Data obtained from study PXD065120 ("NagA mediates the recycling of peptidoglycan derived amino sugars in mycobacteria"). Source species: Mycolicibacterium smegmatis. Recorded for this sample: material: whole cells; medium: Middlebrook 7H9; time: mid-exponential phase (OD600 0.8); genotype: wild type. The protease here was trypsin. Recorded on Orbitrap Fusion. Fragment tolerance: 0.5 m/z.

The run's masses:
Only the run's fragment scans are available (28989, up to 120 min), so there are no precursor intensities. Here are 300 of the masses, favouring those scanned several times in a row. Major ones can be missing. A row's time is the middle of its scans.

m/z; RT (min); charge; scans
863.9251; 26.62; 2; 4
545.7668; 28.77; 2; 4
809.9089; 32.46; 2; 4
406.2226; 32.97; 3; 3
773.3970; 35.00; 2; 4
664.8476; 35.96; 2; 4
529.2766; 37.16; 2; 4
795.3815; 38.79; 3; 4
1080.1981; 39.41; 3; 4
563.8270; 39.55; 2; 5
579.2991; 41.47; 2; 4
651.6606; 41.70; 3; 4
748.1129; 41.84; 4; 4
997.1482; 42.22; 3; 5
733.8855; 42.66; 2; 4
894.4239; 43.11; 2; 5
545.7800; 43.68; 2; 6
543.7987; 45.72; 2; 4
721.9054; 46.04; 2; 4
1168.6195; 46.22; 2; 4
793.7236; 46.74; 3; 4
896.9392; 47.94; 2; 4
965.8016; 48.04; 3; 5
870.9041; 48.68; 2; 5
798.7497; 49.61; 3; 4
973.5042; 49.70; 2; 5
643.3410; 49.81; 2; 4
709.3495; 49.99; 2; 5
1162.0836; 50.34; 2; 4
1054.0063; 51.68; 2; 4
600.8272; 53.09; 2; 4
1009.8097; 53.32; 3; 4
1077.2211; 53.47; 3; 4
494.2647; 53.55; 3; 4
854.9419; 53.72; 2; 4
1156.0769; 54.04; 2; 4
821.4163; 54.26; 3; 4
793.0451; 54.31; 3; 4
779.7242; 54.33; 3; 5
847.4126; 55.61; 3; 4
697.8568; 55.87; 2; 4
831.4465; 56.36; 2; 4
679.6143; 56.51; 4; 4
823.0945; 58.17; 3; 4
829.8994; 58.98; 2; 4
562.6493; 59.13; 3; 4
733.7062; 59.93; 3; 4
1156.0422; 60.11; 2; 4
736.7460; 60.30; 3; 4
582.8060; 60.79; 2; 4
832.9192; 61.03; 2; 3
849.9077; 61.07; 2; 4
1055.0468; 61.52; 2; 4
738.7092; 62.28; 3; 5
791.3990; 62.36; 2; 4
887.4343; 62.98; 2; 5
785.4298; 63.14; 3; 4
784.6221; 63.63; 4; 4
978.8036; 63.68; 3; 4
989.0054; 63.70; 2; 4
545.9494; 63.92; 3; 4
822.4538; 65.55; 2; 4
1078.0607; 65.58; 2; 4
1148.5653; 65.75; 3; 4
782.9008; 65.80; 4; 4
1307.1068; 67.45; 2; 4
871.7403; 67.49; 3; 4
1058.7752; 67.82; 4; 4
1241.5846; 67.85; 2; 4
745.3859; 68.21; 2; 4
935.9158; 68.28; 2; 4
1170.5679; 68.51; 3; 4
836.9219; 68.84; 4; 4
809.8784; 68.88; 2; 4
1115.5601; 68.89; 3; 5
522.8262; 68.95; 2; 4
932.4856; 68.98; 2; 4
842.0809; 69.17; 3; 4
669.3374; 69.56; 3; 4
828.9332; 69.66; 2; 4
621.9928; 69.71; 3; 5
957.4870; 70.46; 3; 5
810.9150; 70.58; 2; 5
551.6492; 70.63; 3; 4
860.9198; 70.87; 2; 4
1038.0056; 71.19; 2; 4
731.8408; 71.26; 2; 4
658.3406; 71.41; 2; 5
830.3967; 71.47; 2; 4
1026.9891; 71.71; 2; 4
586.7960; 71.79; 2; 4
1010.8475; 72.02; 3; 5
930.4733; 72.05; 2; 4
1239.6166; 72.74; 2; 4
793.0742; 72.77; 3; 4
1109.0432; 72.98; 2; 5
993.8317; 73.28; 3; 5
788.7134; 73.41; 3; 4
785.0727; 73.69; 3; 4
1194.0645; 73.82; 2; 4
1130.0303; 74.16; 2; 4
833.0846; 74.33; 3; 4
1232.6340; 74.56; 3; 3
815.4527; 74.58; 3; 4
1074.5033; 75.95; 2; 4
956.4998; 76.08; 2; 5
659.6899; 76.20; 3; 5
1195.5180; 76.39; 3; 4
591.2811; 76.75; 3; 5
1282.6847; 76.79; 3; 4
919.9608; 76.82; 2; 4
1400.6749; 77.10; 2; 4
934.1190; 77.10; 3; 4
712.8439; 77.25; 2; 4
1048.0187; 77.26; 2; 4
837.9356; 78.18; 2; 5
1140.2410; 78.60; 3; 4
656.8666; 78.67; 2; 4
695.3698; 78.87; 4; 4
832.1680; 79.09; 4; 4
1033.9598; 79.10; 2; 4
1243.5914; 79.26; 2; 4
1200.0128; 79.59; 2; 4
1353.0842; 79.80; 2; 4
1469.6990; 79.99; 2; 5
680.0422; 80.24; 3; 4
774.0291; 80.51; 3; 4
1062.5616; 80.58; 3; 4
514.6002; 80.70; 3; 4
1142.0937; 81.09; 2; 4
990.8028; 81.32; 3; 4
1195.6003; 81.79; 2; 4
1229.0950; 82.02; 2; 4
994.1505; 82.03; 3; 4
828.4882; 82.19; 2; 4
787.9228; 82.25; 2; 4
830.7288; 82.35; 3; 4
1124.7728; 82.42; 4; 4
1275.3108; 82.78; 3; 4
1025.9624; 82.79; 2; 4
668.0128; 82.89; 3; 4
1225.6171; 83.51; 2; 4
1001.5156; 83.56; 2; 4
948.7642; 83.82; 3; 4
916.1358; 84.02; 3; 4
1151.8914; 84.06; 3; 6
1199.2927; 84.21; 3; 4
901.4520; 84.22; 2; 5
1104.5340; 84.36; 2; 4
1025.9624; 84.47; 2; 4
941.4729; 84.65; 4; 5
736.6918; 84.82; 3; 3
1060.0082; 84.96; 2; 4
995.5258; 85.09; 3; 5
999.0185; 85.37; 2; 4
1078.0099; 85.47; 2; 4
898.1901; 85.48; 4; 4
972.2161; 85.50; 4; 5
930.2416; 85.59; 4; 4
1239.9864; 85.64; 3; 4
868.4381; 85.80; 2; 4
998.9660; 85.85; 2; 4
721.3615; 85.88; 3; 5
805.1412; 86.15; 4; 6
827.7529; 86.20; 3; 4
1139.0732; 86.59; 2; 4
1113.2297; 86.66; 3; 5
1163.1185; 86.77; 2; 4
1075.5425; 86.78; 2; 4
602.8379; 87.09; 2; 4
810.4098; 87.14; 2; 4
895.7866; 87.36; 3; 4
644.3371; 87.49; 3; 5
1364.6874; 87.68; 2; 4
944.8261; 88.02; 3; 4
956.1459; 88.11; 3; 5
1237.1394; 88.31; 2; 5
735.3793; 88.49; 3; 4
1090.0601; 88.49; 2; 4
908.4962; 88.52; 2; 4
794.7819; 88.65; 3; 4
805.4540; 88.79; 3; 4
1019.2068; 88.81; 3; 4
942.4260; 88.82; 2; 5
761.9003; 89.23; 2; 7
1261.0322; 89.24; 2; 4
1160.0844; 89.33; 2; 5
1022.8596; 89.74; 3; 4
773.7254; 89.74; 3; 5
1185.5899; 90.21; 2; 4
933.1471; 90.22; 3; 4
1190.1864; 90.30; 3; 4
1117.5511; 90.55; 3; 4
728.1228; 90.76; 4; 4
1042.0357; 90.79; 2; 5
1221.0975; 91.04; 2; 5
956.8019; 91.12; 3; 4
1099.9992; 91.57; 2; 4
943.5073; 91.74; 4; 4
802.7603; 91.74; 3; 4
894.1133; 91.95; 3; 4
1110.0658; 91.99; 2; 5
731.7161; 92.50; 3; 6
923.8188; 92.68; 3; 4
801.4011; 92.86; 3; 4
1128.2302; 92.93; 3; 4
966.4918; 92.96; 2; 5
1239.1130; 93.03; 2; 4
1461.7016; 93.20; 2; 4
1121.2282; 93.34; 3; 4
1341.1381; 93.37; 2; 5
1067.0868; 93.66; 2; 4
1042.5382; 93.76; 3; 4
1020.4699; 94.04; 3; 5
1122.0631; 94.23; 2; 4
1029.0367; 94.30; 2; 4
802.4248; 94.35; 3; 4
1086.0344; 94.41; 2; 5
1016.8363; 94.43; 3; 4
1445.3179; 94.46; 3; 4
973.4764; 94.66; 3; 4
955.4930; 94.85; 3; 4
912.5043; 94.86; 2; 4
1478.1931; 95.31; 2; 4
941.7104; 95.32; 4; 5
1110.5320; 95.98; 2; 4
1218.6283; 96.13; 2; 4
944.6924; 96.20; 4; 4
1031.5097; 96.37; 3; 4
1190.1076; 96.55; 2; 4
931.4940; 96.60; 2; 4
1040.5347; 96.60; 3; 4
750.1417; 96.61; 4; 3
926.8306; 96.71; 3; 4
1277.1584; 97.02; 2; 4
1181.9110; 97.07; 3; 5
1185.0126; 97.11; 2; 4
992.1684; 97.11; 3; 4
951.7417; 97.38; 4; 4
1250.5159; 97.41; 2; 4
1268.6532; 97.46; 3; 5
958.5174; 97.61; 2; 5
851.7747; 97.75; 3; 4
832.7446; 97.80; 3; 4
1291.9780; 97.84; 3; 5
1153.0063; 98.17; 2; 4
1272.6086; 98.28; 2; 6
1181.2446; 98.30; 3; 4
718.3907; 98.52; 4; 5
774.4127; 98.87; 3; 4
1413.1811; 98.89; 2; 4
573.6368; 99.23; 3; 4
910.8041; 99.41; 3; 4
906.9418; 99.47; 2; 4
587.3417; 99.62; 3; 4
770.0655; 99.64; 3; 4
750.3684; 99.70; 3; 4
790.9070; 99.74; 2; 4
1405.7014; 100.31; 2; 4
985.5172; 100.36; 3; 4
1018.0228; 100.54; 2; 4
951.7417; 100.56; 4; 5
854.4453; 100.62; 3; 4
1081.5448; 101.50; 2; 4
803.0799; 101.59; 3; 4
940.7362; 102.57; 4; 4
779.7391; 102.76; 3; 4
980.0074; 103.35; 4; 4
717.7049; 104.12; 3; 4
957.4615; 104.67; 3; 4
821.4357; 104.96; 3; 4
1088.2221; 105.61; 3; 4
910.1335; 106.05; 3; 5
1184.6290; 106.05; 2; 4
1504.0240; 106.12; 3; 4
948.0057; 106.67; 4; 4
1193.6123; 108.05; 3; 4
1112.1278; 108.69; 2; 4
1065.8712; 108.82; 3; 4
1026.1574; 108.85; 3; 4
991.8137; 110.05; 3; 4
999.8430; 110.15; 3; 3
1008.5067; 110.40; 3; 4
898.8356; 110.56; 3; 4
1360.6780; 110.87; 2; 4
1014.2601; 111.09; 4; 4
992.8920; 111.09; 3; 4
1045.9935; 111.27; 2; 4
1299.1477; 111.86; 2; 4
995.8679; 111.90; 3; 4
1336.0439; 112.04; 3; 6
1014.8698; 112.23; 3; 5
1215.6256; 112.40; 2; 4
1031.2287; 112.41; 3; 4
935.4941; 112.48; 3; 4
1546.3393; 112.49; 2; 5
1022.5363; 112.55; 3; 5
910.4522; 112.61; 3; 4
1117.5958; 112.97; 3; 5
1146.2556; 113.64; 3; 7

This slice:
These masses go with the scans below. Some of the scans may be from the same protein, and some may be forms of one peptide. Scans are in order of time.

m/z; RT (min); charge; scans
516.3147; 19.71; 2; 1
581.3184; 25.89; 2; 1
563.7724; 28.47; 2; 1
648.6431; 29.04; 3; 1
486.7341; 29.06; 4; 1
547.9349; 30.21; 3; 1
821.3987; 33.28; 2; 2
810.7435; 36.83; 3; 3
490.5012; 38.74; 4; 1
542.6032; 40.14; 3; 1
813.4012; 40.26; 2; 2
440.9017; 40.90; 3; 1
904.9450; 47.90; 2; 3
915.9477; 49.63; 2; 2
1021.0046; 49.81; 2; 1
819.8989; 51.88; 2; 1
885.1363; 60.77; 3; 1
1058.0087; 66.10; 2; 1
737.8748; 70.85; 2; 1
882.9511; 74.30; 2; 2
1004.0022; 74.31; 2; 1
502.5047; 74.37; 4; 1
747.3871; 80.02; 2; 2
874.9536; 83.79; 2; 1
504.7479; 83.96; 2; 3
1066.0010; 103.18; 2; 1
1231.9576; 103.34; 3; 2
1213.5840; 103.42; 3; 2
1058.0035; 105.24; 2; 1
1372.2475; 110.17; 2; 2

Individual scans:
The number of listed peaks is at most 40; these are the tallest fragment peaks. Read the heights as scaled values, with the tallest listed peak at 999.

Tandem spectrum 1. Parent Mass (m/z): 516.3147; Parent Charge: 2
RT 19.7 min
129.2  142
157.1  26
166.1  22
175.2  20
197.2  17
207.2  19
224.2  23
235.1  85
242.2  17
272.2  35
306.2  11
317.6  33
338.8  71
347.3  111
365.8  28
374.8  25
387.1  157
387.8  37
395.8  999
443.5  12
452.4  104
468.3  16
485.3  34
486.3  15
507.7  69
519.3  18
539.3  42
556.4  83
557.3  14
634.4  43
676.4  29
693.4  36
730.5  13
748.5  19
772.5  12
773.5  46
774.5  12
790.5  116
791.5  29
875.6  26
Fragment ions: {"175.2": "y1", "272.2": "y2", "485.3": "y4", "556.4": "y5", "693.4": "y6", "347.3": "y6^2", "790.5": "y7", "395.8": "y7^2", "452.4": "y8^2", "242.2": "b2", "157.1": "y1-H2O", "539.3": "y5-NH3", "676.4": "y6-NH3", "773.5": "y7-NH3", "224.2": "b2-H2O", "486.3": "y4 iso1", "557.3": "y5 iso1", "774.5": "y7-NH3 iso1", "791.5": "y7 iso1"}
Ranking:
1. KLPHAGRPR, 0.99
Source protein: Acyl-CoA ligase FadD31 (MSMEI_4200, I7G4U9)

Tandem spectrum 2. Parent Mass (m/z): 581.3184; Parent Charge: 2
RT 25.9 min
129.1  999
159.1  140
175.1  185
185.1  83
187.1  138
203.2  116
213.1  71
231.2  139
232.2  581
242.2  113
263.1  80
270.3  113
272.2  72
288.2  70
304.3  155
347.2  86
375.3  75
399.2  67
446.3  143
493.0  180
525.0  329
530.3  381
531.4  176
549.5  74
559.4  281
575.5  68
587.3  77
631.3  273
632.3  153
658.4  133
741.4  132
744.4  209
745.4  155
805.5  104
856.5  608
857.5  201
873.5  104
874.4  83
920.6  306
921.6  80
Fragment ions: {"175.1": "y1", "232.2": "y2", "347.2": "y3", "446.3": "y4", "559.4": "y5", "658.4": "y6", "805.5": "y7", "920.6": "y8", "525.0": "y9^2", "242.2": "b2", "575.5": "a5", "921.6": "y8 iso1"}
Ranking:
1. IKDM(ox)VIVDGR, 0.99
Source protein: Acyl-CoA ligase FadD31 (MSMEI_4200, I7G4U9)

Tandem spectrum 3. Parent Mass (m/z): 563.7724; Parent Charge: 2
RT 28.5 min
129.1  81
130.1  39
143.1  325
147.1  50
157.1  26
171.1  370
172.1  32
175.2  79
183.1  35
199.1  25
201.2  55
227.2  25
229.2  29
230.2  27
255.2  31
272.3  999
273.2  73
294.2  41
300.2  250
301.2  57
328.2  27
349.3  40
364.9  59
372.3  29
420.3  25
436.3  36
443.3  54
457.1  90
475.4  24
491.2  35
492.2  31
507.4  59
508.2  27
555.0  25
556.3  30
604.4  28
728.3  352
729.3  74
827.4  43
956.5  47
Fragment ions: {"175.2": "y1", "272.3": "y2", "728.3": "y6", "364.9": "y6^2", "956.5": "y8", "171.1": "b2", "300.2": "b3", "157.1": "y1-H2O", "255.2": "y2-NH3", "143.1": "a2", "555.0": "prec-H2O^2", "729.3": "y6 iso1"}
Ranking:
1. AVEVPEDDPR, 0.99
Source protein: Acyl-CoA ligase FadD31 (MSMEI_4200, I7G4U9)

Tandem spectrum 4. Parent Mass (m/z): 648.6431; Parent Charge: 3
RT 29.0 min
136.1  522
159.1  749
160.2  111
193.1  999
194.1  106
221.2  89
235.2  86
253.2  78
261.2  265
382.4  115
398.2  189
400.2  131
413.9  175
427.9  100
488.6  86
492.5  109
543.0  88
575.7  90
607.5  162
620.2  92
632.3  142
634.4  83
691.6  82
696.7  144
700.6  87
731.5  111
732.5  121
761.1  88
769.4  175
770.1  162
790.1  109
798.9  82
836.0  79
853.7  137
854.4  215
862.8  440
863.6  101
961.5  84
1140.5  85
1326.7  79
Fragment ions: {"261.2": "y2", "398.2": "y3", "632.3": "y5", "731.5": "y6", "961.5": "y8", "769.4": "y13^2", "862.8": "y14^2", "575.7": "y14^3", "221.2": "b2", "620.2": "b5", "854.4": "b7", "427.9": "b7^2", "492.5": "b8^2", "543.0": "b9^2", "607.5": "b10^2", "700.6": "b12^2", "853.7": "y14-H2O^2", "193.1": "a2", "136.1": "immonium Y", "159.1": "immonium W"}
Ranking:
1. GYWGRPHETEVSFHNK, 0.99
Source protein: Acyl-CoA ligase FadD31 (MSMEI_4200, I7G4U9)

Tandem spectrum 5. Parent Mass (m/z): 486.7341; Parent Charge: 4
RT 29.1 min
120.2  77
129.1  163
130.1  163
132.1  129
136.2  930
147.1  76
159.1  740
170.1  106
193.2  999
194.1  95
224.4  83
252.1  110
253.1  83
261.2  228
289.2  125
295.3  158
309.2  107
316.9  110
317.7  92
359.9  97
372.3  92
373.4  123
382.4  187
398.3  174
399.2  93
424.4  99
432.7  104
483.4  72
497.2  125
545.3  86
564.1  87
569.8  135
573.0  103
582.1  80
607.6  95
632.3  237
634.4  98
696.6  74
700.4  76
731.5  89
Same neutral mass as scan 4, at another charge and at about the same time. Recurring here: scan 4's b10^2, y2, y3, y5 and y6.
Fragment ions: {"147.1": "y1", "261.2": "y2", "398.3": "y3", "545.3": "y4", "632.3": "y5", "316.9": "y5^2", "731.5": "y6", "607.6": "b10^2", "129.1": "y1-H2O", "130.1": "y1-NH3", "483.4": "b8-H2O^2", "193.2": "a2", "120.2": "immonium F", "136.2": "immonium Y", "159.1": "immonium W"}
Ranking:
1. GYWGRPHETEVSFHNK, 0.90
Source protein: Acyl-CoA ligase FadD31 (MSMEI_4200, I7G4U9)

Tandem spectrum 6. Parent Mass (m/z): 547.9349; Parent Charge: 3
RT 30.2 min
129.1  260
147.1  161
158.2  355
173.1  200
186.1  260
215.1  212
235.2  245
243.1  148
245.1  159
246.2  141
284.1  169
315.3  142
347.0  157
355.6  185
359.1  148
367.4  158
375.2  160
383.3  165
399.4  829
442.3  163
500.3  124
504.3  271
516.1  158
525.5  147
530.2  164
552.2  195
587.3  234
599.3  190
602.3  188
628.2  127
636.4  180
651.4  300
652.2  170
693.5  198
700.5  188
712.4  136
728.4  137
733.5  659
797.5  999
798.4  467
Fragment ions: {"147.1": "y1", "383.3": "y3", "530.2": "y4", "700.5": "y6", "797.5": "y7", "399.4": "y7^2", "186.1": "b2", "500.3": "b10^2", "284.1": "b3-NH3", "728.4": "b7-H2O", "158.2": "a2", "798.4": "y7 iso1"}
Ranking:
1. NADENTTVPGLM(ox)HVK, 0.99
Source protein: Inositol-3-phosphate synthase (ino1, A0R7G6)

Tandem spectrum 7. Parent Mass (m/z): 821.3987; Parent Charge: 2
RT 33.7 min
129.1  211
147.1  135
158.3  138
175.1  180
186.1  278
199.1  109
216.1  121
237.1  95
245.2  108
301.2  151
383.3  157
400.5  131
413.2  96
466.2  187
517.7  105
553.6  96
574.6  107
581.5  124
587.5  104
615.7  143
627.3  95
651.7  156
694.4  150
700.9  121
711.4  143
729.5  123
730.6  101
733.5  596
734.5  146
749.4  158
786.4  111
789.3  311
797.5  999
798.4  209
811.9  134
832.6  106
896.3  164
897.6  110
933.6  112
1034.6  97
The same neutral mass as scan 6, in a different charge state, but 3 min later. The peaks in common include that scan's b2, y1, y3 and y7.
Fragment ions: {"147.1": "y1", "383.3": "y3", "797.5": "y7", "186.1": "b2", "301.2": "b3", "129.1": "y1-H2O", "413.2": "b4-NH3", "627.3": "b6-H2O", "158.3": "a2", "798.4": "y7 iso1"}
Ranking:
1. NADENTTVPGLM(ox)HVK, 0.90
Source protein: Inositol-3-phosphate synthase (ino1, A0R7G6)

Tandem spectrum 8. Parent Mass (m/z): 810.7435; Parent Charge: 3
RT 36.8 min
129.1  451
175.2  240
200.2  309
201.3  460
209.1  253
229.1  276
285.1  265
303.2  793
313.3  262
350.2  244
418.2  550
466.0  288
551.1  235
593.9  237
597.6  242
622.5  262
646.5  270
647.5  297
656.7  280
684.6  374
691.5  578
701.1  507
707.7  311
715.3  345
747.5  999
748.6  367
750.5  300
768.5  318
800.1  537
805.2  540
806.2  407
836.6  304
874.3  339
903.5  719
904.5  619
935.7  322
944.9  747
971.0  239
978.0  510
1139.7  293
Fragment ions: {"303.2": "y2", "418.2": "y3", "903.5": "y7", "1139.7": "y9", "229.1": "b2", "935.7": "b8", "715.3": "b13^2", "800.1": "b15^2", "129.1": "y1-H2O", "285.1": "y2-H2O", "971.0": "y17-H2O^2", "201.3": "a2", "646.5": "b12^2 or y5"}
Ranking:
1. VEDKNVHIGPSDHVAWLDDRK, 0.99
Source protein: Inositol-3-phosphate synthase (ino1, A0R7G6)

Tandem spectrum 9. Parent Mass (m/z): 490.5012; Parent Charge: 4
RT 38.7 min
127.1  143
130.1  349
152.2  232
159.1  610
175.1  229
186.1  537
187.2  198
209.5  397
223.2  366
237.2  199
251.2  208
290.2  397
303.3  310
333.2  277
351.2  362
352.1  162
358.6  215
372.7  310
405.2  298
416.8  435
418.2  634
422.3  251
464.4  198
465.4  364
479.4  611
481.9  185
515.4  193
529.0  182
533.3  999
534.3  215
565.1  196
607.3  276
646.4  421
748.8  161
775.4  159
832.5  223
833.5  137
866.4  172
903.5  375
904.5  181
Relative to scan 8, the neutral mass is about 471.23 Da lighter. The peaks in common include that scan's y2, y3 and y7. Shifted by that mass, divided by the ion's charge: that scan's b8 to 464.4 (b4 here), b13^2 to 479.4 (b9^2 here).
Fragment ions: {"303.3": "y2", "152.2": "y2^2", "418.2": "y3", "533.3": "y4", "646.4": "y5", "832.5": "y6", "416.8": "y6^2", "903.5": "y7", "748.8": "y13^2", "351.2": "b3", "464.4": "b4", "479.4": "b9^2", "529.0": "b10^2", "130.1": "y1-NH3", "333.2": "b3-H2O", "186.1": "a2", "159.1": "immonium W", "534.3": "y4 iso1", "833.5": "y6 iso1", "904.5": "y7 iso1"}
Ranking:
1. NVHIGPSDHVAWLDDRK, 0.99
Source protein: Inositol-3-phosphate synthase (ino1, A0R7G6)

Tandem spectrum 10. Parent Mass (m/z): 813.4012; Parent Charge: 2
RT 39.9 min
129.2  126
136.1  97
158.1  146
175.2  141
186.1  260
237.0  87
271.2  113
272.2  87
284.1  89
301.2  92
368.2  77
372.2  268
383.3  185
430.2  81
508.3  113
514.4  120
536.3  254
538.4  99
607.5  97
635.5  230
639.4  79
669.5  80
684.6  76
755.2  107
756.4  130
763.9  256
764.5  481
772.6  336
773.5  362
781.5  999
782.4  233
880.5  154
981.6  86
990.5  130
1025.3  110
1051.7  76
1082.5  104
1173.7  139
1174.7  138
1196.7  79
Relative to scan 7, this peptide measures about 15.99 Da lighter. Shared peaks include that scan's b2, b3 and y3. Shifted by that mass: scan 7's y7 to 781.5.
Fragment ions: {"383.3": "y3", "514.4": "y4", "684.6": "y6", "781.5": "y7", "880.5": "y8", "981.6": "y9", "1082.5": "y10", "1196.7": "y11", "756.4": "y14^2", "186.1": "b2", "301.2": "b3", "430.2": "b4", "764.5": "y7-NH3", "284.1": "b3-NH3", "158.1": "a2", "782.4": "y7 iso1"}
Ranking:
1. NADENTTVPGLMHVK, 0.99
Source protein: Inositol-3-phosphate synthase (ino1, A0R7G6)

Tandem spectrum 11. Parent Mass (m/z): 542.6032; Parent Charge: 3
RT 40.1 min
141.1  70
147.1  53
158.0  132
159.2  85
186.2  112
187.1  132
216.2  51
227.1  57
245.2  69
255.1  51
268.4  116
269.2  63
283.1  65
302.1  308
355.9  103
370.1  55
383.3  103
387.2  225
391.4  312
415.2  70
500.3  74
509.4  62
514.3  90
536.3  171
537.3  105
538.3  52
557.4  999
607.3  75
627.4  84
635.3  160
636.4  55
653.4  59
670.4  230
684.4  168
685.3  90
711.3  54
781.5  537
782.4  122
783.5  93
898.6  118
Same neutral mass as scan 10, at another charge and at about the same time. The peaks in common include scan 10's b2, y3, y4, y6 and y7.
Fragment ions: {"147.1": "y1", "383.3": "y3", "514.3": "y4", "627.4": "y5", "684.4": "y6", "781.5": "y7", "391.4": "y7^2", "186.2": "b2", "500.3": "b10^2", "283.1": "b3-H2O", "158.0": "a2", "685.3": "y6 iso1", "782.4": "y7 iso1"}
Ranking:
1. NADENTTVPGLMHVK, 0.99
Source protein: Inositol-3-phosphate synthase (ino1, A0R7G6)

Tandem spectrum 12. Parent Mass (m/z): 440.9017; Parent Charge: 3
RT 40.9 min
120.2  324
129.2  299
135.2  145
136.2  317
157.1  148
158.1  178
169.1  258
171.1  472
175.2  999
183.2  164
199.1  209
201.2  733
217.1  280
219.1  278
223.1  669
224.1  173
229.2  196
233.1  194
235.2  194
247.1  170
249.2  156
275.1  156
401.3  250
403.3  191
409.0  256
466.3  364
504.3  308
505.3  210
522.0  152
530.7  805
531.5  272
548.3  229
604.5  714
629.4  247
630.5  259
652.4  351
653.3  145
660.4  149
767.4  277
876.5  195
Fragment ions: {"175.2": "y1", "403.3": "y3", "504.3": "y4", "660.4": "y6", "409.0": "y7^2", "466.3": "y8^2", "530.7": "y9^2", "604.5": "y10^2", "157.1": "y1-H2O", "158.1": "y1-NH3", "522.0": "y9-H2O^2", "233.1": "a2", "120.2": "immonium F"}
Ranking:
1. LFEDRGVTLDR, 0.99
Source protein: Inositol-3-phosphate synthase (ino1, A0R7G6)

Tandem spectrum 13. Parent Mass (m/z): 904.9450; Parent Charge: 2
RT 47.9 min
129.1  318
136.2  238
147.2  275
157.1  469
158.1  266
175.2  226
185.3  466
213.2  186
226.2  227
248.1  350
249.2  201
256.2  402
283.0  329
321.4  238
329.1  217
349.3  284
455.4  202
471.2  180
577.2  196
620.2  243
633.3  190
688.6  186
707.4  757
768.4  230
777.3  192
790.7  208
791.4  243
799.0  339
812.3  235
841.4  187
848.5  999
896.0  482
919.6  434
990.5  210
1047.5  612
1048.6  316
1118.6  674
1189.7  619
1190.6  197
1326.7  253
Fragment ions: {"175.2": "y1", "707.4": "y6", "919.6": "y8", "990.5": "y9", "1047.5": "y10", "1118.6": "y11", "1189.7": "y12", "1326.7": "y13", "848.5": "y17^2", "620.2": "b6", "157.1": "y1-H2O", "633.3": "y5-NH3", "321.4": "b3-H2O", "455.4": "a5", "896.0": "prec-H2O^2", "1048.6": "y10 iso1", "1190.6": "y12 iso1"}
Ranking:
1. LPQGSHAAGAPDGAAWFR, 0.99
Source protein: Acyl-CoA ligase FadD31 (MSMEI_4200, I7G4U9)

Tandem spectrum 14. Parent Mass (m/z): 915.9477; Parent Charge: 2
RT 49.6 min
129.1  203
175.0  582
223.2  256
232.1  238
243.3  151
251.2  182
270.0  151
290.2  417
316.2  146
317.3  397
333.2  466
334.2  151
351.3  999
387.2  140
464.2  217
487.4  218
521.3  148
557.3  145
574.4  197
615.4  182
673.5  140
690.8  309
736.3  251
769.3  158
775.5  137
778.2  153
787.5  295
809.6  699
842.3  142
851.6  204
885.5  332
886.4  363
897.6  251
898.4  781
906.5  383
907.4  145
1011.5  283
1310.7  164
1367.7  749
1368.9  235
Relative to scan 9, this peptide measures about 128.09 Da lighter. The peaks in common include scan 9's b3 and b4. Shifted by that mass: scan 9's y2 to 175.0 (y1 here), y3 to 290.2 (y2 here), y7 to 775.5 (y6 here).
Fragment ions: {"175.0": "y1", "290.2": "y2", "775.5": "y6", "1011.5": "y8", "1310.7": "y11", "1367.7": "y12", "809.6": "y14^2", "351.3": "b3", "464.2": "b4", "521.3": "b5", "387.2": "y3-H2O", "333.2": "b3-H2O", "906.5": "prec-H2O^2"}
Ranking:
1. NVHIGPSDHVAWLDDR, 0.99
Source protein: Inositol-3-phosphate synthase (ino1, A0R7G6)

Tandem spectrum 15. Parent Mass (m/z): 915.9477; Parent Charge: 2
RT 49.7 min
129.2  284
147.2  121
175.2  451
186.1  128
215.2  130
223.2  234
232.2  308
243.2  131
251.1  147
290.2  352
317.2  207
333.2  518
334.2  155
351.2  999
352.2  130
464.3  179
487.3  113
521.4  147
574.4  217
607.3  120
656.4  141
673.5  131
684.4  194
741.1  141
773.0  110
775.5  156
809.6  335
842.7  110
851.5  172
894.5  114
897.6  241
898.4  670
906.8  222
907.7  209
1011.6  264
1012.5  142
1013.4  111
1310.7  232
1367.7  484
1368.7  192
The same precursor as scan 14 and at about the same time. Shared peaks include scan 14's b5, y1, y2, y6, y8, y11, y12 and y14^2.
Fragment ions: {"175.2": "y1", "290.2": "y2", "775.5": "y6", "1011.6": "y8", "607.3": "y10^2", "1310.7": "y11", "1367.7": "y12", "684.4": "y12^2", "741.1": "y13^2", "809.6": "y14^2", "351.2": "b3", "464.3": "b4", "521.4": "b5", "333.2": "b3-H2O", "186.1": "a2", "906.8": "prec-H2O^2", "352.2": "b3 iso1", "1012.5": "y8 iso1", "1368.7": "y12 iso1"}
Ranking:
1. NVHIGPSDHVAWLDDR, 0.99
Source protein: Inositol-3-phosphate synthase (ino1, A0R7G6)

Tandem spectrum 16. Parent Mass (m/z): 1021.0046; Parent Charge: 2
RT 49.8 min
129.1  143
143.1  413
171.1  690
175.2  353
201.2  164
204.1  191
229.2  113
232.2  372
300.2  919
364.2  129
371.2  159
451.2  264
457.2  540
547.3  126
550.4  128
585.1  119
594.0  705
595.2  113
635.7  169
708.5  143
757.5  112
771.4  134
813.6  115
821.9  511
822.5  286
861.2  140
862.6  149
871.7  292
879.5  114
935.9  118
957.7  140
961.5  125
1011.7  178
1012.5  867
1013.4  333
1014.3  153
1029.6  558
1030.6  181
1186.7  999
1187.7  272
Against scan 3, the neutral mass is about 914.46 Da heavier. Recurring here: that scan's b2 and b3. Moved by the same mass, divided by the ion's charge: scan 3's y2 to 1186.7 (y11 here), y6^2 to 821.9 (y15^2 here).
Fragment ions: {"204.1": "y2", "364.2": "y3", "451.2": "y4", "550.4": "y5", "1186.7": "y11", "594.0": "y11^2", "821.9": "y15^2", "871.7": "y16^2", "935.9": "y17^2", "171.1": "b2", "300.2": "b3", "129.1": "y1-H2O", "143.1": "a2", "371.2": "a4", "862.6": "y8 or y16-H2O^2", "1012.5": "prec-H2O^2", "1187.7": "y11 iso1"}
Ranking:
1. AVEVPEDDPRAIAQVSC(cam)GK, 0.99
Source protein: Acyl-CoA ligase FadD31 (MSMEI_4200, I7G4U9)

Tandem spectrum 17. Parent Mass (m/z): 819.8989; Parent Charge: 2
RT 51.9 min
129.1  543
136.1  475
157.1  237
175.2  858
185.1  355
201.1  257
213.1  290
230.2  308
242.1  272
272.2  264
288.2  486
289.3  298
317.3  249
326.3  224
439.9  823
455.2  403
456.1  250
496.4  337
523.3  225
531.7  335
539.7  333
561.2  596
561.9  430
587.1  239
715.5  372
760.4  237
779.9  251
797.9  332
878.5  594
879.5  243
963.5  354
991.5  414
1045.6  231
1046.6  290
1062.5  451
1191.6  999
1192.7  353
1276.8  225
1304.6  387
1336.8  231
Fragment ions: {"715.5": "b6", "878.5": "b7", "439.9": "b7^2", "991.5": "b8", "496.4": "b8^2", "1062.5": "b9", "1191.6": "b10", "1304.6": "b11", "317.3": "y3-H2O", "1045.6": "b9-NH3", "129.1": "a1", "1276.8": "a11", "136.1": "immonium Y", "879.5": "b7 iso1", "1192.7": "b10 iso1"}
Ranking:
1. RAC(cam)QAQYLAELQTS, 0.99
Source protein: Acyl-CoA ligase FadD31 (MSMEI_4200, I7G4U9)

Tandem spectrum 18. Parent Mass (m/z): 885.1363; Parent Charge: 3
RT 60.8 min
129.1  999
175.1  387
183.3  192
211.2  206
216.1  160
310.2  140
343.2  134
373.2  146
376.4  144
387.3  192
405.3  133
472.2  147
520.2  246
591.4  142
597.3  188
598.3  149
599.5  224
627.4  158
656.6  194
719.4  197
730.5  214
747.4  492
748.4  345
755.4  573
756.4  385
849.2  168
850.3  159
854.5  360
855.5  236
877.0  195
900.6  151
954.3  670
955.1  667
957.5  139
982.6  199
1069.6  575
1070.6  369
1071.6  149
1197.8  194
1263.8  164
Fragment ions: {"175.1": "y1", "627.4": "y5", "755.4": "y7", "854.5": "y8", "982.6": "y9", "1069.6": "y10", "1197.8": "y11", "599.5": "y11^2", "849.2": "y16^2", "954.3": "y18^2", "405.3": "b3", "520.2": "b4", "591.4": "b5", "747.4": "b7", "957.5": "b9", "900.6": "b17^2", "387.3": "b3-H2O", "719.4": "a7", "855.5": "y8 iso1", "1070.6": "y10 iso1"}
Ranking:
1. KFEDAGVPIVGDDIKSQVGATITHR, 0.99
Source protein: Inositol-3-phosphate synthase (ino1, A0R7G6)

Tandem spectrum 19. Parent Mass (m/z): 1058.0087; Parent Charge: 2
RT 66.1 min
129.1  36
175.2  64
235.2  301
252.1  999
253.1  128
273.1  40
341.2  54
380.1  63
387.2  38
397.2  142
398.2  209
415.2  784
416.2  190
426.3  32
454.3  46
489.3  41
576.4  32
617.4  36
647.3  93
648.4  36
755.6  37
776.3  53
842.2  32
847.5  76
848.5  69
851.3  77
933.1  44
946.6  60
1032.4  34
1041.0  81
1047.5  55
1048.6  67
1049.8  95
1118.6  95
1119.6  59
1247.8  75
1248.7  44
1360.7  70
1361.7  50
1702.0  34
Fragment ions: {"175.2": "y1", "489.3": "y4", "576.4": "y5", "647.3": "y6", "776.3": "y7", "847.5": "y8", "946.6": "y9", "1047.5": "y10", "1118.6": "y11", "1247.8": "y12", "1360.7": "y13", "252.1": "b2", "415.2": "b3", "235.2": "b2-NH3", "397.2": "b3-H2O", "398.2": "b3-NH3", "851.3": "b7-NH3", "387.2": "a3", "1049.8": "prec-NH3^2", "416.2": "b3 iso1", "648.4": "y6 iso1", "1119.6": "y11 iso1", "1248.7": "y12 iso1", "1361.7": "y13 iso1"}
Ranking:
1. NHYPQDLEATVAEASSQVR, 0.99
Source protein: Acyl-CoA ligase FadD31 (MSMEI_4200, I7G4U9)

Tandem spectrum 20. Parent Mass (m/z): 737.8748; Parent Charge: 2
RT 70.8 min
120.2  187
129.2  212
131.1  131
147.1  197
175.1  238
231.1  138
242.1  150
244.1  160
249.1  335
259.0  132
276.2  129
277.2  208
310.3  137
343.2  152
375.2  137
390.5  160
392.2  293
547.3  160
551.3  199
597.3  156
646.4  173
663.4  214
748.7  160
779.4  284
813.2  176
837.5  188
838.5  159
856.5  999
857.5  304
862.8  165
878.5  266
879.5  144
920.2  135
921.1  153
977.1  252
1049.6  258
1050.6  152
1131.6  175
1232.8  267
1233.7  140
Fragment ions: {"147.1": "y1", "375.2": "y3", "547.3": "y5", "646.4": "y6", "856.5": "y8", "277.2": "b2", "392.2": "b3", "129.2": "y1-H2O", "249.1": "a2", "857.5": "y8 iso1"}
Ranking:
1. FEDAGVPIVGDDIK, 0.99
Source protein: Inositol-3-phosphate synthase (ino1, A0R7G6)

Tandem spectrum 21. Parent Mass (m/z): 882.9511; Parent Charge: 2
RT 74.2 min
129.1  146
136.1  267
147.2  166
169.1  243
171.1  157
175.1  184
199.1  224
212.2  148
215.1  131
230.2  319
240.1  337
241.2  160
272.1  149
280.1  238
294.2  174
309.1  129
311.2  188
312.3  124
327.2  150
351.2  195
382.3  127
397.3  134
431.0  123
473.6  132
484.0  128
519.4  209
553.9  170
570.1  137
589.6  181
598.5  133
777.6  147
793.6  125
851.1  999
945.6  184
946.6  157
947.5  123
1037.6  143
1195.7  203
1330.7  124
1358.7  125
Fragment ions: {"147.2": "y1", "294.2": "y2", "570.1": "y4", "272.1": "b2", "484.0": "b10^2", "1037.6": "b11", "519.4": "b11^2", "1195.7": "b13", "598.5": "b13^2", "1358.7": "b14", "129.1": "y1-H2O", "311.2": "b3-H2O", "1330.7": "a14", "136.1": "immonium Y"}
Ranking:
1. DRGIGGPIEAASAYLM(ox)K, 0.90
Source protein: Inositol-3-phosphate synthase (ino1, A0R7G6)

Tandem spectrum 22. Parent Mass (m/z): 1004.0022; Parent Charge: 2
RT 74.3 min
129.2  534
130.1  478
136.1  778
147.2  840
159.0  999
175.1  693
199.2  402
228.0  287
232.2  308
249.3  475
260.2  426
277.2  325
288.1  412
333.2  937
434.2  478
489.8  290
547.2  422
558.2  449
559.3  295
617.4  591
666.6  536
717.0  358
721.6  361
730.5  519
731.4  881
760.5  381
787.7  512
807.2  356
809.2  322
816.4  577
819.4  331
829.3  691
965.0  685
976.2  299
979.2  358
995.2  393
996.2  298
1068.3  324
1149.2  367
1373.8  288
Fragment ions: {"147.2": "y1", "333.2": "y2", "434.2": "y3", "547.2": "y4", "277.2": "b2", "666.6": "b11^2", "129.2": "y1-H2O", "249.3": "a2", "995.2": "prec-H2O^2", "159.0": "immonium W"}
Ranking:
1. YLDFEHDGRVVELTWK, 0.90
Source protein: Acyl-CoA ligase FadD31 (MSMEI_4200, I7G4U9)

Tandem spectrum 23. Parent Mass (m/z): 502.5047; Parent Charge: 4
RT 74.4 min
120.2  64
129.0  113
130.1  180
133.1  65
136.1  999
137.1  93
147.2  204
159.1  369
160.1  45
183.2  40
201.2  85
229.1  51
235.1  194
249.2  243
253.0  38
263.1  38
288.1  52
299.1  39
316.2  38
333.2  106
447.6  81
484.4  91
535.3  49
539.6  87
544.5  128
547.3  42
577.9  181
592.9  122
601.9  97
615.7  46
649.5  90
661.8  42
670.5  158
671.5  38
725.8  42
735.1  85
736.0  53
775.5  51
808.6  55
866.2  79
The same neutral mass as scan 22, at another charge and at about the same time. The peaks in common include that scan's y1, y2 and y4.
Fragment ions: {"147.2": "y1", "333.2": "y2", "547.3": "y4", "775.5": "y6", "544.5": "y9^2", "601.9": "y10^2", "670.5": "y11^2", "447.6": "y11^3", "735.1": "y12^2", "808.6": "y13^2", "866.2": "y14^2", "577.9": "y14^3", "129.0": "y1-H2O", "130.1": "y1-NH3", "316.2": "y2-NH3", "592.9": "y10-H2O^2", "249.2": "a2", "539.6": "y13^3 or b4", "120.2": "immonium F", "136.1": "immonium Y", "159.1": "immonium W"}
Ranking:
1. YLDFEHDGRVVELTWK, 0.99
Source protein: Acyl-CoA ligase FadD31 (MSMEI_4200, I7G4U9)

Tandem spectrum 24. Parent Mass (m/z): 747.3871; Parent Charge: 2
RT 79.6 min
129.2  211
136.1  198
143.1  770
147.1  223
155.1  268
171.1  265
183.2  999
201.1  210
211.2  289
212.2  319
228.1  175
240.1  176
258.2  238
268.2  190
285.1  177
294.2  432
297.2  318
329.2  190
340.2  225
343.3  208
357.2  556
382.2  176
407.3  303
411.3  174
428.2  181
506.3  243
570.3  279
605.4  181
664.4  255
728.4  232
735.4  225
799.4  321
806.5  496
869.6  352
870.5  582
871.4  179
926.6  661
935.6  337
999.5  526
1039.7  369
Relative to scan 21, the neutral mass is about 271.13 Da lighter. Shared peaks include scan 21's y1, y2 and y4.
Fragment ions: {"147.1": "y1", "294.2": "y2", "407.3": "y3", "570.3": "y4", "728.4": "y6", "799.4": "y7", "870.5": "y8", "999.5": "y9", "605.4": "y11^2", "171.1": "b2", "228.1": "b3", "285.1": "b4", "382.2": "b5", "129.2": "y1-H2O", "211.2": "b3-NH3", "268.2": "b4-NH3", "143.1": "a2", "136.1": "immonium Y", "871.4": "y8 iso1"}
Ranking:
1. GIGGPIEAASAYLM(ox)K, 0.99
Source protein: Inositol-3-phosphate synthase (ino1, A0R7G6)

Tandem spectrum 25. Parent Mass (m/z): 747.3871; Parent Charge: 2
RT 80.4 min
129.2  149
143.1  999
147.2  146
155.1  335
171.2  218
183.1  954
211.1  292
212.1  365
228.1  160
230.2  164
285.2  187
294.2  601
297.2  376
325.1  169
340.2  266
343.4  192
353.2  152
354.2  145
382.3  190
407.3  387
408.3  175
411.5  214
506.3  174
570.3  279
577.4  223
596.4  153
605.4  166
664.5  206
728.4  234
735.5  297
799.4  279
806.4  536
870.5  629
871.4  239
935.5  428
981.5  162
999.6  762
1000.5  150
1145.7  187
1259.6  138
The same precursor as scan 24. Recurring here: scan 24's y2, y3, y4, y6, y7, y8, y9 and y11^2.
Fragment ions: {"147.2": "y1", "294.2": "y2", "407.3": "y3", "570.3": "y4", "728.4": "y6", "799.4": "y7", "870.5": "y8", "999.6": "y9", "605.4": "y11^2", "171.2": "b2", "228.1": "b3", "285.2": "b4", "382.3": "b5", "129.2": "y1-H2O", "981.5": "y9-H2O", "211.1": "b3-NH3", "143.1": "a2", "596.4": "y11-H2O^2 or a7", "871.4": "y8 iso1", "1000.5": "y9 iso1"}
Ranking:
1. GIGGPIEAASAYLM(ox)K, 0.99
Source protein: Inositol-3-phosphate synthase (ino1, A0R7G6)

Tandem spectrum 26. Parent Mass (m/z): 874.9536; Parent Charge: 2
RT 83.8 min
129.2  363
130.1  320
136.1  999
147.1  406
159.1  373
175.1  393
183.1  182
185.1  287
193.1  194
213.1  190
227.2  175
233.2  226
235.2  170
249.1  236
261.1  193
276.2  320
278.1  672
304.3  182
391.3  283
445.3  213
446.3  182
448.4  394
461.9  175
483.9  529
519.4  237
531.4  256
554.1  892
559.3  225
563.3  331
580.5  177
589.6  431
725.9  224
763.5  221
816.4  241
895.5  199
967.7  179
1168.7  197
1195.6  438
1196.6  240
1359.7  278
Compared with scan 21, the neutral mass is about 15.99 Da lighter. Recurring here: scan 21's b10^2, b11^2, b13 and y1. Moved by the same mass: that scan's y2 to 278.1.
Fragment ions: {"147.1": "y1", "278.1": "y2", "391.3": "y3", "895.5": "b9", "448.4": "b9^2", "483.9": "b10^2", "519.4": "b11^2", "563.3": "b12^2", "1195.6": "b13", "129.2": "y1-H2O", "261.1": "y2-NH3", "136.1": "immonium Y", "1196.6": "b13 iso1"}
Ranking:
1. DRGIGGPIEAASAYLMK, 0.99
Source protein: Inositol-3-phosphate synthase (ino1, A0R7G6)

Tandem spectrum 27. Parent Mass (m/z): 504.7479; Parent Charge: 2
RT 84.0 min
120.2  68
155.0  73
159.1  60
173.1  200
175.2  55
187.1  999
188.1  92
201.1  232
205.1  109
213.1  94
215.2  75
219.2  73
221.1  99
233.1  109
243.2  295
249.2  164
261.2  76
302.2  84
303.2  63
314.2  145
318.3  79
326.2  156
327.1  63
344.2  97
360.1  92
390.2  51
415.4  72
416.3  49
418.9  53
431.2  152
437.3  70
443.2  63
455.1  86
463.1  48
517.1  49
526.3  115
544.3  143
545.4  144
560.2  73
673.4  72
Fragment ions: {"205.1": "y2", "318.3": "y3", "201.1": "b2", "314.2": "b3", "443.2": "b4", "544.3": "b5", "187.1": "y2-H2O", "526.3": "b5-H2O", "673.4": "b6-H2O", "173.1": "a2", "120.2": "immonium F"}
Ranking:
1. AELETFIEG, 0.99
Source protein: Inositol-3-phosphate synthase (ino1, A0R7G6)

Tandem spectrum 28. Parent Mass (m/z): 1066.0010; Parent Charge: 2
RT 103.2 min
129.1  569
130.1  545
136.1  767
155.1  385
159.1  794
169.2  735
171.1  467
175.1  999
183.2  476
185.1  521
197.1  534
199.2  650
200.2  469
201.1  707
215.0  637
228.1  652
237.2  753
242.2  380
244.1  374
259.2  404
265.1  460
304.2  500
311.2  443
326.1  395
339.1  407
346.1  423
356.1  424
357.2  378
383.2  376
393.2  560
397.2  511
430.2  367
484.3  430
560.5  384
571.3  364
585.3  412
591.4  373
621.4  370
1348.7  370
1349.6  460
Fragment ions: {"175.1": "y1", "304.2": "y2", "265.1": "b2", "393.2": "b3", "237.2": "a2", "136.1": "immonium Y"}
Ranking:
1. TYQLNVGGNM(ox)DFLNMLER, 0.35
2. TYQLNVGGNMDFLNM(ox)LER, 0.25
Localization is not certain.
Source protein: Inositol-3-phosphate synthase (ino1, A0R7G6), if the peptide is right

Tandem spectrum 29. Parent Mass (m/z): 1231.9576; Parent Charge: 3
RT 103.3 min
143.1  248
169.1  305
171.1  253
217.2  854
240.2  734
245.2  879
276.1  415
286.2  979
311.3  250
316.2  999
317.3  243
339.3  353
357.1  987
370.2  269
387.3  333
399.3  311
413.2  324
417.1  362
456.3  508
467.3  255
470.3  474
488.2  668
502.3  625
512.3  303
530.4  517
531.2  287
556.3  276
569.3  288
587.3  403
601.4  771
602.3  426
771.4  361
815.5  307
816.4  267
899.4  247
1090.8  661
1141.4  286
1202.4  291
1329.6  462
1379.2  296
Fragment ions: {"276.1": "y2", "771.4": "y7", "899.4": "y8", "245.2": "b2", "316.2": "b3", "530.4": "b5", "601.4": "b6", "512.3": "b5-H2O", "217.2": "a2"}
Ranking:
1. MIAVDAVPAAVGATFTPAQLHTDGIAYLQYTSGSTR, 0.60
Source protein: Acyl-CoA ligase FadD31 (MSMEI_4200, I7G4U9), if the peptide is right

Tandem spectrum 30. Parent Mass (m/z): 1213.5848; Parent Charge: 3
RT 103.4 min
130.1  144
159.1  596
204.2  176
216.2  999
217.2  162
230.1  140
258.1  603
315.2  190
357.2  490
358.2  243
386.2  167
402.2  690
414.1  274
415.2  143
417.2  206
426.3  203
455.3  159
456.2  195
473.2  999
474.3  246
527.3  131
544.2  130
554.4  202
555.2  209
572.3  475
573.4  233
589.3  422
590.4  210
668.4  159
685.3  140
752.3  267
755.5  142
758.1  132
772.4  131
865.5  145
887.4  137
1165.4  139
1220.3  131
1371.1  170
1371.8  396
Fragment ions: {"204.2": "y2", "417.2": "y4", "589.3": "y6", "752.3": "y7", "865.5": "y8", "1371.1": "y26^2", "216.2": "b2", "402.2": "b3", "473.2": "b4", "572.3": "b5", "685.3": "b6", "130.1": "y1-NH3", "455.3": "b4-H2O", "456.2": "b4-NH3", "554.4": "b5-H2O", "555.2": "b5-NH3", "668.4": "b6-NH3", "159.1": "immonium W", "474.3": "b4 iso1", "573.4": "b5 iso1", "590.4": "y6 iso1"}
Ranking:
1. SQWAVIVDPNSDTGAELPDGHVGEIWLYGDNVGK, 0.90
Source protein: Acyl-CoA ligase FadD31 (MSMEI_4200, I7G4U9)

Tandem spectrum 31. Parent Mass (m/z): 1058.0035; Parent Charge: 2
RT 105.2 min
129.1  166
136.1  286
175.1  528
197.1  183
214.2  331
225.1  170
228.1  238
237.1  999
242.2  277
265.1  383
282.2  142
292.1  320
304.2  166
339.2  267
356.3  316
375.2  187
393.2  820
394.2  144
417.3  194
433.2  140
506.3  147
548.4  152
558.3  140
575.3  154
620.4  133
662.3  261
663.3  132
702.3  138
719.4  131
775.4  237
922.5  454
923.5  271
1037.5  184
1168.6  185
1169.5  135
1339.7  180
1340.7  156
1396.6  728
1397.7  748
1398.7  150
Fragment ions: {"175.1": "y1", "304.2": "y2", "417.3": "y3", "548.4": "y4", "662.3": "y5", "775.4": "y6", "922.5": "y7", "1037.5": "y8", "1168.6": "y9", "1339.7": "y11", "1396.6": "y12", "265.1": "b2", "393.2": "b3", "506.3": "b4", "620.4": "b5", "719.4": "b6", "375.2": "b3-H2O", "702.3": "b6-NH3", "237.1": "a2", "136.1": "immonium Y", "394.2": "b3 iso1", "663.3": "y5 iso1", "923.5": "y7 iso1", "1169.5": "y9 iso1", "1340.7": "y11 iso1", "1397.7": "y12 iso1"}
Ranking:
1. TYQLNVGGNMDFLNMLER, 0.99
Source protein: Inositol-3-phosphate synthase (ino1, A0R7G6)

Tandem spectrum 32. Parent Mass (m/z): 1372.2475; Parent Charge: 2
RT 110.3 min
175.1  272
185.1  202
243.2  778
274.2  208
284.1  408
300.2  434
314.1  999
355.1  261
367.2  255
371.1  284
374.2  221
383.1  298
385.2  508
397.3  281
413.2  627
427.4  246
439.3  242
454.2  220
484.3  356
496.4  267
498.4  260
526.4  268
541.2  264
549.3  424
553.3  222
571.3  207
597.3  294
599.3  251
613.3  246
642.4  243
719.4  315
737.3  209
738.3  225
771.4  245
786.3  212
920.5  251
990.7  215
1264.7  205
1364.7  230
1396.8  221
Fragment ions: {"175.1": "y1", "274.2": "y2", "549.3": "y5", "719.4": "y7", "990.7": "y10", "1364.7": "y14", "243.2": "b2", "314.1": "b3", "413.2": "b4", "526.4": "b5", "597.3": "b6", "385.2": "a4", "498.4": "a5"}
Ranking:
1. LEAVLADATPSVVLTTTAAAEAVGAFVR, 0.90
Source protein: Acyl-CoA ligase FadD31 (MSMEI_4200, I7G4U9)

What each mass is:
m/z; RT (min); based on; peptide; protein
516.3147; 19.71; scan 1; KLPHAGRPR; Acyl-CoA ligase FadD31 (I7G4U9)
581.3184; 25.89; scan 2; IKDM(ox)VIVDGR; Acyl-CoA ligase FadD31 (I7G4U9)
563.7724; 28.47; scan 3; AVEVPEDDPR; Acyl-CoA ligase FadD31 (I7G4U9)
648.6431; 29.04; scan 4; GYWGRPHETEVSFHNK; Acyl-CoA ligase FadD31 (I7G4U9)
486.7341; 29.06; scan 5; GYWGRPHETEVSFHNK; Acyl-CoA ligase FadD31 (I7G4U9)
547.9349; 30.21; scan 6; NADENTTVPGLM(ox)HVK; ino1
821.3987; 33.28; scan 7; NADENTTVPGLM(ox)HVK; ino1
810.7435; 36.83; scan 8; VEDKNVHIGPSDHVAWLDDRK; ino1
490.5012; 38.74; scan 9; NVHIGPSDHVAWLDDRK; ino1
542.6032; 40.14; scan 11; NADENTTVPGLMHVK; ino1
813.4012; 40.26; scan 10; NADENTTVPGLMHVK; ino1
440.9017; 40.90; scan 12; LFEDRGVTLDR; ino1
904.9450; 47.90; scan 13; LPQGSHAAGAPDGAAWFR; Acyl-CoA ligase FadD31 (I7G4U9)
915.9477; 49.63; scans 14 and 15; NVHIGPSDHVAWLDDR; ino1
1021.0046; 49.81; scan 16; AVEVPEDDPRAIAQVSC(cam)GK; Acyl-CoA ligase FadD31 (I7G4U9)
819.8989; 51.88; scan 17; RAC(cam)QAQYLAELQTS; Acyl-CoA ligase FadD31 (I7G4U9)
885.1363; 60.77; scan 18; KFEDAGVPIVGDDIKSQVGATITHR; ino1
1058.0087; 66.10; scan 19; NHYPQDLEATVAEASSQVR; Acyl-CoA ligase FadD31 (I7G4U9)
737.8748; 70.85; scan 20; FEDAGVPIVGDDIK; ino1
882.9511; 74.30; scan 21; DRGIGGPIEAASAYLM(ox)K; ino1
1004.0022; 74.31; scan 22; YLDFEHDGRVVELTWK; Acyl-CoA ligase FadD31 (I7G4U9)
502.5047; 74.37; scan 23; YLDFEHDGRVVELTWK; Acyl-CoA ligase FadD31 (I7G4U9)
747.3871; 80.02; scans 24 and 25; GIGGPIEAASAYLM(ox)K; ino1
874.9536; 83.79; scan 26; DRGIGGPIEAASAYLMK; ino1
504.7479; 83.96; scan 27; AELETFIEG; ino1
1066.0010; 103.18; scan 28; TYQLNVGGNM(ox)DFLNMLER (only a guess); ino1, if the peptide is right
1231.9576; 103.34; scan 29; MIAVDAVPAAVGATFTPAQLHTDGIAYLQYTSGSTR (uncertain); Acyl-CoA ligase FadD31 (I7G4U9), if the peptide is right
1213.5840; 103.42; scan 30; SQWAVIVDPNSDTGAELPDGHVGEIWLYGDNVGK; Acyl-CoA ligase FadD31 (I7G4U9)
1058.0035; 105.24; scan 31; TYQLNVGGNMDFLNMLER; ino1
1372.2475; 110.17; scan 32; LEAVLADATPSVVLTTTAAAEAVGAFVR; Acyl-CoA ligase FadD31 (I7G4U9)

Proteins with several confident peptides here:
- Scans 1, 2, 3, 4, 5, 13, 16, 17, 19, 22, 23, 30 and 32: 11 peptides of Acyl-CoA ligase FadD31 (MSMEI_4200, I7G4U9). These scans cover residues 54-69, 131-167, 383-401, 405-454, 459-476, 494-522 and 595-608 of its 608 residues. Scan 29 may belong here too.
- Scans 6, 7, 8, 9, 10, 11, 12, 14, 15, 18, 20, 21, 24, 25, 26, 27 and 31: 11 peptides of Inositol-3-phosphate synthase (ino1, A0R7G6). These scans cover residues 31-45, 177-201, 206-234, 260-280, 326-342 and 355-363 of its 363 residues. Scan 28 may belong here too.